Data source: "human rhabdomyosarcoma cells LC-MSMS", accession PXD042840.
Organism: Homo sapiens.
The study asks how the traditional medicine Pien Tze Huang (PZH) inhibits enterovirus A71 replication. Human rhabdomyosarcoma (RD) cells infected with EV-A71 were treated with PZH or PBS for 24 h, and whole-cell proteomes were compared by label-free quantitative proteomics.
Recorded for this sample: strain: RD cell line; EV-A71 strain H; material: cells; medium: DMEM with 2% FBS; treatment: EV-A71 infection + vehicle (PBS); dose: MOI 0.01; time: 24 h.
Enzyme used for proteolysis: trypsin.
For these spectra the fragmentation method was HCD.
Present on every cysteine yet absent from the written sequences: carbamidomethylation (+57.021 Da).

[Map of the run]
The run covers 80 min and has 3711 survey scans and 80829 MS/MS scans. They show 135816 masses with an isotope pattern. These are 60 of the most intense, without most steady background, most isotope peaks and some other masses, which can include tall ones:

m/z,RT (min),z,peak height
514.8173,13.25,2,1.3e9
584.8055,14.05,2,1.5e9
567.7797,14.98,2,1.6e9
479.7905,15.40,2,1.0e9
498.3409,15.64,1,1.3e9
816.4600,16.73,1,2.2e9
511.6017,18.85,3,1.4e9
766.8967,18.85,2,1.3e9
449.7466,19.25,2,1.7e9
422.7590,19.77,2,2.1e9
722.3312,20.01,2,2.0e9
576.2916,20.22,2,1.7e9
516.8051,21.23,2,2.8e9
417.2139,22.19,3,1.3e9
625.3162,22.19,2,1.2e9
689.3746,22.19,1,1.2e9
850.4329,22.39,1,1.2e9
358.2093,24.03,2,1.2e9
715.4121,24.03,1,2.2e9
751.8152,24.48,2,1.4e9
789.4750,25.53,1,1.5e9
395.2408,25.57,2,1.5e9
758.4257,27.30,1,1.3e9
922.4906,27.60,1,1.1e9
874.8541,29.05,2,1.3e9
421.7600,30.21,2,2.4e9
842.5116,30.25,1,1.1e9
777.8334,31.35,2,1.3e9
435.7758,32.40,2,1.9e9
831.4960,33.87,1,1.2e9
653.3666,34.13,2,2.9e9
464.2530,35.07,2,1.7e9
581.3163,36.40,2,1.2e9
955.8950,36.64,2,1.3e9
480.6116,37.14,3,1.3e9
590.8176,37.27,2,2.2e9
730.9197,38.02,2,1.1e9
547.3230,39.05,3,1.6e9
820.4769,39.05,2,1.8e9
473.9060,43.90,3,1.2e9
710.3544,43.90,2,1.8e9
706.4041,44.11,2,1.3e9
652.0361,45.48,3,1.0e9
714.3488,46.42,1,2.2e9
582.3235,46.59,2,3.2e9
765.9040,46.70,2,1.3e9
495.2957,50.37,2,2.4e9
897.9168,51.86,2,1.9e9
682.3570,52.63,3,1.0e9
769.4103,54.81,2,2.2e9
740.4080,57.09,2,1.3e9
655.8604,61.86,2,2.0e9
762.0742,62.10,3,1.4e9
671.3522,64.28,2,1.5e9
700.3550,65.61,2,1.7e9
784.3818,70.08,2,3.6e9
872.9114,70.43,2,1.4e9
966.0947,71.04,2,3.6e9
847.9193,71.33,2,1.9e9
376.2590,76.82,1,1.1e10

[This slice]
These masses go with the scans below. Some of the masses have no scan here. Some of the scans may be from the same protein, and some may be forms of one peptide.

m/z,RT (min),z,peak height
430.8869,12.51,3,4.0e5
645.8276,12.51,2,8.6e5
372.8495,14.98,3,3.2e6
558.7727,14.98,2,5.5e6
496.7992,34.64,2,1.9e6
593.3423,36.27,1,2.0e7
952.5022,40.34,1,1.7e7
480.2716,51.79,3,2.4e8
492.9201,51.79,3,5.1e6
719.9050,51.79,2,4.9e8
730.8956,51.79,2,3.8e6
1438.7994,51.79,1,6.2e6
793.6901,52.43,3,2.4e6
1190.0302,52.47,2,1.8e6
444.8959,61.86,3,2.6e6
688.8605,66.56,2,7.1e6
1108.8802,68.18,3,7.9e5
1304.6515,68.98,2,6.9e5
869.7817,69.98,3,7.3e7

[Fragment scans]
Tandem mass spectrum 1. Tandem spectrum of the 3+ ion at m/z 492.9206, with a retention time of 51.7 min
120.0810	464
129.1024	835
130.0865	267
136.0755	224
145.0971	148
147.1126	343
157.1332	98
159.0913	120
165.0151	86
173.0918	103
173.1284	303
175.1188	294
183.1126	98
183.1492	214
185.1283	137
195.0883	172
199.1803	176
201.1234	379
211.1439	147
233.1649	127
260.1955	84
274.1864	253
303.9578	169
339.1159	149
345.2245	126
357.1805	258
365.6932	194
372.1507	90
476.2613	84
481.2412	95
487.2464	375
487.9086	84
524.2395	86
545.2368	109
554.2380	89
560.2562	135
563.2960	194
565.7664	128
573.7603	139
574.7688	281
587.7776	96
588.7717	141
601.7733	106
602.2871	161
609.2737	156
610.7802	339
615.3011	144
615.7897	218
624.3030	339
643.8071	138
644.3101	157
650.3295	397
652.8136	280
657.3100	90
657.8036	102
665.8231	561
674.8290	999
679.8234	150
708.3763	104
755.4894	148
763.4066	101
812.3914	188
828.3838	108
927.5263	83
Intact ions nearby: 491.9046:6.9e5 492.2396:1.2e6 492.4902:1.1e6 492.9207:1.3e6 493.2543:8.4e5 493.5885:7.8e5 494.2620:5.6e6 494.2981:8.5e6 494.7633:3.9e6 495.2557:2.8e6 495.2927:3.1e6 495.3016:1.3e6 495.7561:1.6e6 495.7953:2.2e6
Peak assignments:
m/z 147.1126: y1 +K
m/z 260.1955: y2 +L
m/z 524.2395: y9^2
m/z 574.7688: y10^2 +T
m/z 624.3030: y11^2 +V
m/z 674.8290: y12^2 +T
m/z 573.7603: b10^2
m/z 609.2737: b11^2 +A
m/z 665.8231: b12^2 +L
m/z 129.1024: y1-18
m/z 130.0865: y1-17
m/z 828.3838: y7-17
m/z 565.7664: y10-18^2
m/z 615.3011: y11-18^2
m/z 615.7897: y11-17^2
m/z 657.3100: b12-17^2
m/z 487.2464: p-17^3
m/z 136.0755: imm Y
Top candidate: KTVTAMDVVYALK with a calcium ion in place of two protons (+37.947 Da); the site is not settled (strong)
From: Histone H4 (H4C1, P62805)

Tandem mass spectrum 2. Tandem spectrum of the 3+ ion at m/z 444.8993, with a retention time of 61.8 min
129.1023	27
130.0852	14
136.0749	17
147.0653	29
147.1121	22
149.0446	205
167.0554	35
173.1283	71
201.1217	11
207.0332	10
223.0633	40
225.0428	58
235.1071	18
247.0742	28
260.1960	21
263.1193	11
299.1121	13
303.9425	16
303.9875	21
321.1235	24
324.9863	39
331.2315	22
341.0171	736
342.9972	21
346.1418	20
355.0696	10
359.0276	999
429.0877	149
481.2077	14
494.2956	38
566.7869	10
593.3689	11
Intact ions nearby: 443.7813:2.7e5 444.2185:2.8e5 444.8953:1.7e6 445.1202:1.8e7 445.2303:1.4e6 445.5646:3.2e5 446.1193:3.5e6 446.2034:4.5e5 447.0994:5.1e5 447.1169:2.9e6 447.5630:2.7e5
Peak assignments:
m/z 147.1121: y1 +K
m/z 260.1960: y2 +L
m/z 331.2315: y3 +A
m/z 494.2956: y4 +Y
m/z 593.3689: y5 +V
m/z 566.7869: y10^2
m/z 201.1217: b2 +TV
m/z 129.1023: y1-18
m/z 130.0852: y1-17
m/z 173.1283: a2
m/z 136.0749: imm Y
Top candidate: TVTAMDVVYALK plus a sodium ion in place of a proton (+21.982 Da), site not determined (weak)
From: Histone H4 (H4C1, P62805), if the peptide is right

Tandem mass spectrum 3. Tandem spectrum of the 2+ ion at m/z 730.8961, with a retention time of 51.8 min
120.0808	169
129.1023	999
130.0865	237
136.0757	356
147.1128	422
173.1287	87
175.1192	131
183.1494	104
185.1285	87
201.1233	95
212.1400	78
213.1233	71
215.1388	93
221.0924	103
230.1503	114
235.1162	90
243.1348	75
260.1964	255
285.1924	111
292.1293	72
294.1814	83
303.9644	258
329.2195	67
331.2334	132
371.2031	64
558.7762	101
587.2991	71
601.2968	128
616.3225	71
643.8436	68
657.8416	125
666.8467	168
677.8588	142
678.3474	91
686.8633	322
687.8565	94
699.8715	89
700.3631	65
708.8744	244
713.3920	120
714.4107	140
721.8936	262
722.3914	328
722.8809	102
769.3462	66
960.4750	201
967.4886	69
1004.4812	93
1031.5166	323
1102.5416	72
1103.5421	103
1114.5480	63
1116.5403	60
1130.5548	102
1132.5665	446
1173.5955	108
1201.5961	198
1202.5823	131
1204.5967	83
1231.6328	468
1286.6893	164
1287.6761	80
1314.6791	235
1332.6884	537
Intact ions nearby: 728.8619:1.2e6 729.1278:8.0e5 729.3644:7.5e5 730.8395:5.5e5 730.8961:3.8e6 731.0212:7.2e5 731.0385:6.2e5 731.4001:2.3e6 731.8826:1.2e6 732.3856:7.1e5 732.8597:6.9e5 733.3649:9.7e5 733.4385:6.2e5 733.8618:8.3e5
Relative to scan 1, this peptide measures about 15.96 Da lighter. Shared peaks include that scan's y1 and y2. Moved by the same mass, divided by the ion's charge: that scan's b11^2 to 601.2968, b12^2 to 657.8416, y11^2 to 616.3225, y12^2 to 666.8467.
Peak assignments:
m/z 147.1128: y1 +K
m/z 260.1964: y2 +L
m/z 331.2334: y3 +A
m/z 960.4750: y8
m/z 1031.5166: y9 +A
m/z 1132.5665: y10 +T
m/z 1231.6328: y11 +V
m/z 616.3225: y11^2
m/z 1332.6884: y12 +T
m/z 666.8467: y12^2
m/z 230.1503: b2 +KT
m/z 329.2195: b3 +V
m/z 769.3462: b7
m/z 967.4886: b9 +VV
m/z 1130.5548: b10 +Y
m/z 1201.5961: b11 +A
m/z 601.2968: b11^2
m/z 1314.6791: b12 +L
m/z 657.8416: b12^2
m/z 129.1023: y1-18
m/z 130.0865: y1-17
m/z 1114.5480: y10-18
m/z 212.1400: b2-18
m/z 213.1233: b2-17
m/z 1173.5955: a11
m/z 721.8936: p-18^2
m/z 173.1287: TV-28 internal
m/z 185.1285: AL internal
m/z 201.1233: TV internal
m/z 136.0757: imm Y
m/z 722.3914: p-18^2 M+1
Top candidate: KTVTAMDVVYALK + a sodium ion in place of a proton (+21.982 Da) (site open) (strong)
From: Histone H4 (H4C1, P62805)

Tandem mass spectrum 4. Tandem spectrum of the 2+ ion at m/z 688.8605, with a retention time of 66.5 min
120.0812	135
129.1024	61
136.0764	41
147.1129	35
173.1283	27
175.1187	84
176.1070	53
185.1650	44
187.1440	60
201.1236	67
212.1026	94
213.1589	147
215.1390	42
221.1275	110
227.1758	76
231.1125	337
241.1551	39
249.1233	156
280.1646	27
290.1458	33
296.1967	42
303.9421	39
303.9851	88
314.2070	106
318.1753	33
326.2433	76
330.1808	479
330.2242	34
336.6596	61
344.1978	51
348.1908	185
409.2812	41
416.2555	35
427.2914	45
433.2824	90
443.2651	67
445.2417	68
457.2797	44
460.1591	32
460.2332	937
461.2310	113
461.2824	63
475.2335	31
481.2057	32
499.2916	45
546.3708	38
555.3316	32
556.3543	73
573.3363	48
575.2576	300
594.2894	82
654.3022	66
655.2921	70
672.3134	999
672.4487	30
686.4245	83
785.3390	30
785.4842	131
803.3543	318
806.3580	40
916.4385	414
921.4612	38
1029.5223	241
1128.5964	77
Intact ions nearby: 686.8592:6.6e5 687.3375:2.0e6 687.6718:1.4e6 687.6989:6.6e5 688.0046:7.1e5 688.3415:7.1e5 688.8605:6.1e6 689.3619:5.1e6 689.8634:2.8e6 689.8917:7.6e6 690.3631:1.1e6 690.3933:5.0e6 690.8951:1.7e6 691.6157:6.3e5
Peak assignments: no ion series assigned
Top candidate: no confident match

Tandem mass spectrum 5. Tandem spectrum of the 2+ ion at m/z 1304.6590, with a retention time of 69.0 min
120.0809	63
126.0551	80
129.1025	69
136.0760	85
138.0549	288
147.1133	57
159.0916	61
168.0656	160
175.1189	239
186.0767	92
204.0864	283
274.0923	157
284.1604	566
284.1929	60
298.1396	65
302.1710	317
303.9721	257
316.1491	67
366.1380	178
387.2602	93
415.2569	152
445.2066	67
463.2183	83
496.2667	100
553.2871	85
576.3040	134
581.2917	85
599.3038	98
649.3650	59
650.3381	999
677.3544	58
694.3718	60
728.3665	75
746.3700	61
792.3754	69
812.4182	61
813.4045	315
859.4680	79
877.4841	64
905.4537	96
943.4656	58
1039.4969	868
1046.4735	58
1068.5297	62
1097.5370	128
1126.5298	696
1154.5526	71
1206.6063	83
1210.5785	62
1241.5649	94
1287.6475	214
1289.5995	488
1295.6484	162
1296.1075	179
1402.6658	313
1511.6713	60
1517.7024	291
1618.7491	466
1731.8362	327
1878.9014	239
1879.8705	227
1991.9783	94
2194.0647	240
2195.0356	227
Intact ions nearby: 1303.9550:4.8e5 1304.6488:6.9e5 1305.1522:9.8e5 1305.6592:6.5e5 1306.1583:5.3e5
Peak assignments:
m/z 175.1189: y1 +R
m/z 496.2667: y4 +PSH
m/z 553.2871: y5 +G
m/z 650.3381: y6 +P
m/z 813.4045: y7 +Y
m/z 1039.4969: y9 +PE
m/z 1126.5298: y10 +S
m/z 1289.5995: y11 +Y
m/z 1402.6658: y12 +L
m/z 1517.7024: y13 +D
m/z 1618.7491: y14 +T
m/z 1731.8362: y15 +L
m/z 1878.9014: y16 +F
m/z 1991.9783: y17 +L
m/z 2194.0647: y19 +N[+0.9840]S
m/z 1097.5370: y19^2
m/z 302.1710: b3 +STL
m/z 415.2569: b4 +I
m/z 877.4841: b8
m/z 1206.6063: b11 +LTD
m/z 284.1604: b3-18
m/z 599.3038: b6-18
m/z 859.4680: b8-18
m/z 387.2602: a4
m/z 1295.6484: p-18^2
m/z 298.1396: IN[+0.9840]S-18 internal
m/z 316.1491: IN[+0.9840]S internal
m/z 463.2183: N[+0.9840]SLF internal
m/z 120.0809: imm F
m/z 136.0760: imm Y
Top candidate: STLIN[+0.9840]SLFLTDLYSPEYPGPSHR (strong)
From: Septin-7 (SEPTIN7, Q16181)

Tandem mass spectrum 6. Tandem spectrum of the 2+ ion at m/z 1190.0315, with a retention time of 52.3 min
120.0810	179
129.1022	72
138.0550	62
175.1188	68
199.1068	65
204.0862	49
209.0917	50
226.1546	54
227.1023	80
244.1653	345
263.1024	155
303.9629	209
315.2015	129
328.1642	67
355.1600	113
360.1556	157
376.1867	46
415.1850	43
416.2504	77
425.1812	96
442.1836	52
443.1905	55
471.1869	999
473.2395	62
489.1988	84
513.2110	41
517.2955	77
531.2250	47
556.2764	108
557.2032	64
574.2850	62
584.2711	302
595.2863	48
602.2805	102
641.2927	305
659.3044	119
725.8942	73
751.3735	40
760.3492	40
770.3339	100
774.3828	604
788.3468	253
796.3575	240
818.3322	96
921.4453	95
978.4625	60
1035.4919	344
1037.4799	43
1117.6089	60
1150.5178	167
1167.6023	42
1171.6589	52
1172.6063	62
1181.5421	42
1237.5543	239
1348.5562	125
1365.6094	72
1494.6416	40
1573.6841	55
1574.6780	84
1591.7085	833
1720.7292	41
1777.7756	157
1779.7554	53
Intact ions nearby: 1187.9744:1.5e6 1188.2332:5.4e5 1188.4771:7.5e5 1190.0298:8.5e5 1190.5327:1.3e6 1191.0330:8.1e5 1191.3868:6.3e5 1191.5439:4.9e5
Peak assignments:
m/z 244.1653: y2 +PK
m/z 315.2015: y3 +A
m/z 416.2504: y4 +T
m/z 517.2955: y5 +T
m/z 774.3828: y7 +PC
m/z 921.4453: y8 +F
m/z 978.4625: y9 +G
m/z 1035.4919: y10 +G
m/z 1150.5178: y11 +N[+0.9840]
m/z 1237.5543: y12 +S
m/z 1365.6094: y13 +Q
m/z 1494.6416: y14 +E
m/z 1591.7085: y15 +P
m/z 796.3575: y15^2
m/z 1720.7292: y16 +E
m/z 1777.7756: y17 +G
m/z 227.1023: b2 +EP
m/z 489.1988: b4 +FD
m/z 602.2805: b5 +L
m/z 659.3044: b6 +G
m/z 788.3468: b7 +E
m/z 129.1022: y1-18
m/z 226.1546: y2-18
m/z 1573.6841: y15-18
m/z 1574.6780: y15-17
m/z 209.0917: b2-18
m/z 471.1869: b4-18
m/z 584.2711: b5-18
m/z 641.2927: b6-18
m/z 770.3339: b7-18
m/z 199.1068: a2
m/z 574.2850: a5
m/z 760.3492: a7
m/z 263.1024: FD internal
m/z 355.1600: PEQ internal
m/z 360.1556: PFD internal
m/z 376.1867: FDL internal
m/z 415.1850: DLGE internal
m/z 473.2395: PFDL internal
m/z 531.2250: PCTTA internal
m/z 120.0810: imm F
Top candidate: EPFDLGEPEQSN[+0.9840]GGFPCTTAPK (very strong)
From: Endophilin-A2 (SH3GL1, Q99961)

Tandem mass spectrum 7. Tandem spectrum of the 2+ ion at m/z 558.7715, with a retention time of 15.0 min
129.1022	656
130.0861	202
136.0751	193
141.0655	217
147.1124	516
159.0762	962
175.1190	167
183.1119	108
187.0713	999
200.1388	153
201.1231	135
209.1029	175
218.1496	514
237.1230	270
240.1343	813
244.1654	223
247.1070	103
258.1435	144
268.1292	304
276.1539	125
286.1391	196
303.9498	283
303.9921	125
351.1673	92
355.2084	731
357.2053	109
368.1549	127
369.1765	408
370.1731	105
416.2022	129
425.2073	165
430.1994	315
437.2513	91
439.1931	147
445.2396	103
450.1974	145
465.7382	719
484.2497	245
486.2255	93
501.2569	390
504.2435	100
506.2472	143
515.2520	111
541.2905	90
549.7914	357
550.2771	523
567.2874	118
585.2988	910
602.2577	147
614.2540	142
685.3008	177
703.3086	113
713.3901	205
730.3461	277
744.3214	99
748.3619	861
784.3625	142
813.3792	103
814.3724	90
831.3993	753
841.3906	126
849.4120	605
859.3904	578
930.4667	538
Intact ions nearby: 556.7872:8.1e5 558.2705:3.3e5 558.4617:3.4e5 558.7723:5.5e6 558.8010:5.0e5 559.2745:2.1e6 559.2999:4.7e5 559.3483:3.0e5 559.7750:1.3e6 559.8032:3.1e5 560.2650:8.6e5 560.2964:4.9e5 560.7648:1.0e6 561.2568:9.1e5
Peak assignments:
m/z 147.1124: y1 +K
m/z 218.1496: y2 +A
m/z 355.2084: y3 +H
m/z 484.2497: y4 +E
m/z 585.2988: y5 +T
m/z 748.3619: y6 +Y
m/z 831.3993: y7 +T[-18.0106]
m/z 416.2022: y7^2
m/z 930.4667: y8 +V
m/z 465.7382: y8^2
m/z 501.2569: y9^2 +A
m/z 187.0713: b2 +DA
m/z 286.1391: b3 +V
m/z 369.1765: b4 +T[-18.0106]
m/z 450.1974: b8^2
m/z 129.1022: y1-18
m/z 130.0861: y1-17
m/z 200.1388: y2-18
m/z 201.1231: y2-17
m/z 567.2874: y5-18
m/z 730.3461: y6-18
m/z 814.3724: y7-17
m/z 268.1292: b3-18
m/z 351.1673: b4-18
m/z 744.3214: b7-18
m/z 159.0762: a2
m/z 258.1435: a3
m/z 183.1119: VT[-18.0106] internal
m/z 209.1029: HA internal
m/z 247.1070: T[-18.0106]Y internal
m/z 368.1549: TEH internal
m/z 439.1931: TEHA internal
m/z 136.0751: imm Y
Top candidate: DAVT[-18.0106]YTEHAK (strong)
From: Histone H4 (H4C1, P62805)

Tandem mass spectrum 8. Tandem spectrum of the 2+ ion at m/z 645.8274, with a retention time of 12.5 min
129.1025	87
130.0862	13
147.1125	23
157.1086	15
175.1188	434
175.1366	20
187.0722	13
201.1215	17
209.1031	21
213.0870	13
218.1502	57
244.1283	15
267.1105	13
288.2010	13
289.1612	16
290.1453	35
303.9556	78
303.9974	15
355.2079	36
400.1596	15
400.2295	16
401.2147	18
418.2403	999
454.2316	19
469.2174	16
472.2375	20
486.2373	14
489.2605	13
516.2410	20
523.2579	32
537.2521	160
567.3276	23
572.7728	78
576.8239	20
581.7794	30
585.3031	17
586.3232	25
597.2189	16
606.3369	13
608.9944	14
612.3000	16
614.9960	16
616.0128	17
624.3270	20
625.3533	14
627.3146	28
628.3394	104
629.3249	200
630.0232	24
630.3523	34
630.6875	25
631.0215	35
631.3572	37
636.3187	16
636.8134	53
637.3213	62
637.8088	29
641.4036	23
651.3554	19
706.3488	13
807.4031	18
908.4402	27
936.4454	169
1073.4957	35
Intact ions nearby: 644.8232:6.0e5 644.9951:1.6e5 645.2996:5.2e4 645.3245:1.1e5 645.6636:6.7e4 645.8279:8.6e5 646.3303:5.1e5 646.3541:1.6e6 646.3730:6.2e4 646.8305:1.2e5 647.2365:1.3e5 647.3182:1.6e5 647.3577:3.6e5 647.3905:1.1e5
Relative to scan 7, this peptide measures about 174.11 Da heavier. Recurring here: that scan's y1, y2, y3 and y5. Moved by the same mass, divided by the ion's charge: scan 7's b8^2 to 537.2521 (b9^2 here).
Peak assignments:
m/z 147.1125: y1 +K
m/z 218.1502: y2 +A
m/z 355.2079: y3 +H
m/z 585.3031: y5 +TE
m/z 706.3488: b6
m/z 807.4031: b7 +T
m/z 936.4454: b8 +E
m/z 1073.4957: b9 +H
m/z 537.2521: b9^2
m/z 572.7728: b10^2 +A
m/z 129.1025: y1-18
m/z 130.0862: y1-17
m/z 201.1215: y2-17
m/z 908.4402: a8
m/z 636.8134: p-18^2
m/z 637.3213: p-17^2
Top candidate: RDAVTYTEHAK (very strong)
From: Histone H4 (H4C1, P62805)

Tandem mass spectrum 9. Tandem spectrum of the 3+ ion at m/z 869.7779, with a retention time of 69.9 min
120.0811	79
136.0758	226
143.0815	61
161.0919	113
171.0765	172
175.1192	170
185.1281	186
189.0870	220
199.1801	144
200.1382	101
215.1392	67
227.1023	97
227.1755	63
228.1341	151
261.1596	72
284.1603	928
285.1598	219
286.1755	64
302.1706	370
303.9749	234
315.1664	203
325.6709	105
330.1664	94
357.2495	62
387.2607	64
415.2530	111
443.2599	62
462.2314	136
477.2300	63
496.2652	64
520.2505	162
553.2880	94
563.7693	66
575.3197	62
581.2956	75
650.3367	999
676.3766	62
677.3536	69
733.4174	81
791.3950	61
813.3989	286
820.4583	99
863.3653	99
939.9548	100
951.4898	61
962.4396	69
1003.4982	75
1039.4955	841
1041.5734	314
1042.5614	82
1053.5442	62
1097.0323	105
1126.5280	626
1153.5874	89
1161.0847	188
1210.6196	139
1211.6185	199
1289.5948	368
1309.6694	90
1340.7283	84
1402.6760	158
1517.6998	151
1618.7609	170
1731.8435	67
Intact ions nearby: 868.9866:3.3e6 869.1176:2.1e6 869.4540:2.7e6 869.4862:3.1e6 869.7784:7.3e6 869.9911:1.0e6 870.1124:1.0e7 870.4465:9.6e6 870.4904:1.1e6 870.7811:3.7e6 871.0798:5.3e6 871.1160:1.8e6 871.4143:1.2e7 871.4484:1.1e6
Relative to scan 5, this peptide measures about 0.99 Da lighter. Shared peaks include that scan's y7, y9, y10, y11, y12, y13, y14 and y15. Moved by the same mass, divided by the ion's charge: scan 5's y19^2 to 1097.0323.
Peak assignments:
m/z 175.1192: y1 +R
m/z 496.2652: y4 +PSH
m/z 553.2880: y5 +G
m/z 650.3367: y6 +P
m/z 325.6709: y6^2
m/z 813.3989: y7 +Y
m/z 1039.4955: y9 +PE
m/z 520.2505: y9^2
m/z 1126.5280: y10 +S
m/z 563.7693: y10^2
m/z 1289.5948: y11 +Y
m/z 1402.6760: y12 +L
m/z 1517.6998: y13 +D
m/z 1618.7609: y14 +T
m/z 1731.8435: y15 +L
m/z 939.9548: y16^2 +F
m/z 1097.0323: y19^2 +NSL
m/z 1153.5874: y20^2 +I
m/z 189.0870: b2 +ST
m/z 302.1706: b3 +L
m/z 415.2530: b4 +I
m/z 171.0765: b2-18
m/z 284.1603: b3-18
m/z 161.0919: a2
m/z 387.2607: a4
m/z 199.1801: LI-28 internal
m/z 200.1382: IN-28 internal
m/z 215.1392: TL internal
m/z 227.1023: PE internal
m/z 227.1755: LI internal
m/z 228.1341: IN internal
m/z 261.1596: LF internal
m/z 315.1664: INS internal
m/z 330.1664: LTD internal
m/z 462.2314: NSLF internal
m/z 120.0811: imm F
m/z 136.0758: imm Y
Top candidate: STLINSLFLTDLYSPEYPGPSHR (very strong)
From: Septin-7 (SEPTIN7, Q16181)
Further peaks fit a co-eluting peptide: LATPTYGDLNHLVSATMSGVTTSLR/3 at m/z 869.11, with b2 185.1281, b3 286.1755, y7 733.4174, y8 820.4583, y9 951.4898, y13 1309.6694

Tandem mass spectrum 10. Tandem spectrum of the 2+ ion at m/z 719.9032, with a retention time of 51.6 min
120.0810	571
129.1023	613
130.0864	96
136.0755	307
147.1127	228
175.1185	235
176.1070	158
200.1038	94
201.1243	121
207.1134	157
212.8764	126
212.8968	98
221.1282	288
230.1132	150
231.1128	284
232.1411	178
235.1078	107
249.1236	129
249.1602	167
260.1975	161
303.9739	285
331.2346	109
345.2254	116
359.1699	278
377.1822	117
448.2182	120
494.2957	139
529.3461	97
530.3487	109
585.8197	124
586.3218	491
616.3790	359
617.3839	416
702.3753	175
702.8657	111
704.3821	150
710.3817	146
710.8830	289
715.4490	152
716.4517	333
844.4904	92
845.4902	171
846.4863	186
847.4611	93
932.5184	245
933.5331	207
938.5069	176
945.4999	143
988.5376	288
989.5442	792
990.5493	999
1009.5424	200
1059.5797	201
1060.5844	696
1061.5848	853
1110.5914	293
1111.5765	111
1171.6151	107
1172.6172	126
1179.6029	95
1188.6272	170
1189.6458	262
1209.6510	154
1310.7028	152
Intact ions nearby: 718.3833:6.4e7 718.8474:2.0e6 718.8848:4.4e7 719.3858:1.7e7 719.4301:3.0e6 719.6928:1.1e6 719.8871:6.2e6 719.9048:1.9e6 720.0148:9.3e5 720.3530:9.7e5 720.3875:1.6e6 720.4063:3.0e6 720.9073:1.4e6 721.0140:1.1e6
Against scan 3, this peptide measures about 21.99 Da lighter. Recurring here: scan 3's y1, y2 and y3. Shifted by that mass: scan 3's b9 to 945.4999, b11 to 1179.6029, y8 to 938.5069, y9 to 1009.5424, y10 to 1110.5914.
Peak assignments:
m/z 147.1127: y1 +K
m/z 260.1975: y2 +L
m/z 331.2346: y3 +A
m/z 494.2957: y4 +Y
m/z 938.5069: y8
m/z 1009.5424: y9 +A
m/z 1110.5914: y10 +T
m/z 1209.6510: y11 +V
m/z 1310.7028: y12 +T
m/z 945.4999: b9
m/z 1179.6029: b11 +YA
m/z 129.1023: y1-18
m/z 130.0864: y1-17
m/z 710.8830: p-18^2
m/z 136.0755: imm Y
Top candidate: KTVTAMDVVYALK (very strong)
From: Histone H4 (H4C1, P62805)

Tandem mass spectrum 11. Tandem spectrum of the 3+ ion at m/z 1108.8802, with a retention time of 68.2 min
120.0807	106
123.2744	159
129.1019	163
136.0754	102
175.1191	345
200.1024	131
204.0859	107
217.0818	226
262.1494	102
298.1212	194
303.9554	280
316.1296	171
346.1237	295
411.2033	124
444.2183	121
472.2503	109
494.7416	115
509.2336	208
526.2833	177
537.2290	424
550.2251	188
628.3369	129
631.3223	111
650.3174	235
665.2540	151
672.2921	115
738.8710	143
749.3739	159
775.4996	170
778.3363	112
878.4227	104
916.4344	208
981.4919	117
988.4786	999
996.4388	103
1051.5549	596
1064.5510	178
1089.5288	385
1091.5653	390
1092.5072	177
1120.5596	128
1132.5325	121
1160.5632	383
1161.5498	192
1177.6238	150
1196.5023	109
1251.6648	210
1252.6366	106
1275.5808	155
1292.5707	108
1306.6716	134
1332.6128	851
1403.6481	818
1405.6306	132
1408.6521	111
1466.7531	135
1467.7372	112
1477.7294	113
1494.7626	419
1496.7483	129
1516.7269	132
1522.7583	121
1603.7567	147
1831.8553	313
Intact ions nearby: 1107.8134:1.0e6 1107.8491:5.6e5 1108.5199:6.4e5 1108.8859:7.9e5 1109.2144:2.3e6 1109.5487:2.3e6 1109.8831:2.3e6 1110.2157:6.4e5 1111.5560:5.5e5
Peak assignments:
m/z 175.1191: y1 +R
m/z 1051.5549: y9
m/z 526.2833: y9^2
m/z 1251.6648: y11 +TV
m/z 1522.7583: y14 +N[+0.9840]GV
m/z 1132.5325: b10
m/z 1292.5707: b11 +C
m/z 120.0807: imm F
Top candidate: LGCEDSPIFICPALTGAN[+0.9840]GVTVPEEGLTLHR (weak)
From: Butyrophilin subfamily 2 member A1 (BTN2A1, Q7KYR7), if the peptide is right

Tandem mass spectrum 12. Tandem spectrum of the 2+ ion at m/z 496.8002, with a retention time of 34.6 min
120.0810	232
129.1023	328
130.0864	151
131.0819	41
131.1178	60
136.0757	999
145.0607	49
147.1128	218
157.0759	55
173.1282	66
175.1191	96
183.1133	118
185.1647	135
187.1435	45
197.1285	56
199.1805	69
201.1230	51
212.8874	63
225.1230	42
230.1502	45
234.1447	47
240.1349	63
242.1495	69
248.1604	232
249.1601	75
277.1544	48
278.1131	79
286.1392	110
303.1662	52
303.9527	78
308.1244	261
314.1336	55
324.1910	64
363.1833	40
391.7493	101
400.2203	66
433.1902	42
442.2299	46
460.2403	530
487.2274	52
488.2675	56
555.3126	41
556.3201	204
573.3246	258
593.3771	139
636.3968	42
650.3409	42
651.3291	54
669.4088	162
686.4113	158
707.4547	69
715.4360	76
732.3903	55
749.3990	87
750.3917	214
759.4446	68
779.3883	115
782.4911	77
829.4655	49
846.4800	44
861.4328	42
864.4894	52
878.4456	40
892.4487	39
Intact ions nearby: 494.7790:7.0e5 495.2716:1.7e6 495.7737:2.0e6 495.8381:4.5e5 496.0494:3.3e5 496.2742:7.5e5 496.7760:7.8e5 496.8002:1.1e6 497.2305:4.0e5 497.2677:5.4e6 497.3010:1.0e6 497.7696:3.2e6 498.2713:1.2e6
Peak assignments: no ion series assigned
Top candidate: unidentified

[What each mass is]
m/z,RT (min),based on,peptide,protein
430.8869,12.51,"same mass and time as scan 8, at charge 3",RDAVTYTEHAK,H4C1
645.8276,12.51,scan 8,RDAVTYTEHAK,H4C1
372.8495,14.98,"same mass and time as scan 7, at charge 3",DAVT[-18.0106]YTEHAK,H4C1
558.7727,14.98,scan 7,DAVT[-18.0106]YTEHAK,H4C1
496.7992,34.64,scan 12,unassigned,-
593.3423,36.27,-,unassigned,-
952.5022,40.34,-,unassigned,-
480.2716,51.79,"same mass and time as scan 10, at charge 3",KTVTAMDVVYALK,H4C1
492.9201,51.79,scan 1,"KTVTAMDVVYALK and a calcium ion in place of two protons (+37.947 Da), position not fixed by the fragments",H4C1
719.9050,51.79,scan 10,KTVTAMDVVYALK,H4C1
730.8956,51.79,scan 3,"KTVTAMDVVYALK plus a sodium ion in place of a proton (+21.982 Da), site not determined",H4C1
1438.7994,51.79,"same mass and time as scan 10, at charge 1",KTVTAMDVVYALK,H4C1
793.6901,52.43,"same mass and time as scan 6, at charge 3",EPFDLGEPEQSN[+0.9840]GGFPCTTAPK,SH3GL1
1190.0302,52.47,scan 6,EPFDLGEPEQSN[+0.9840]GGFPCTTAPK,SH3GL1
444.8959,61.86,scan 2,TVTAMDVVYALK with a sodium ion in place of a proton (+21.982 Da); the site is not settled (only a guess),"H4C1, if the peptide is right"
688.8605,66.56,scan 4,unassigned,-
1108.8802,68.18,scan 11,LGCEDSPIFICPALTGAN[+0.9840]GVTVPEEGLTLHR (only a guess),"BTN2A1, if the peptide is right"
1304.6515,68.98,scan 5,STLIN[+0.9840]SLFLTDLYSPEYPGPSHR,SEPTIN7
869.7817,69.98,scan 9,STLINSLFLTDLYSPEYPGPSHR,SEPTIN7

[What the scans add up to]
- Scans 1, 3, 7, 8 and 10: 3 peptides of Histone H4 (H4C1, P62805). These scans cover residues 68-78 and 80-92 of its 103 residues. Scan 2 may belong here too.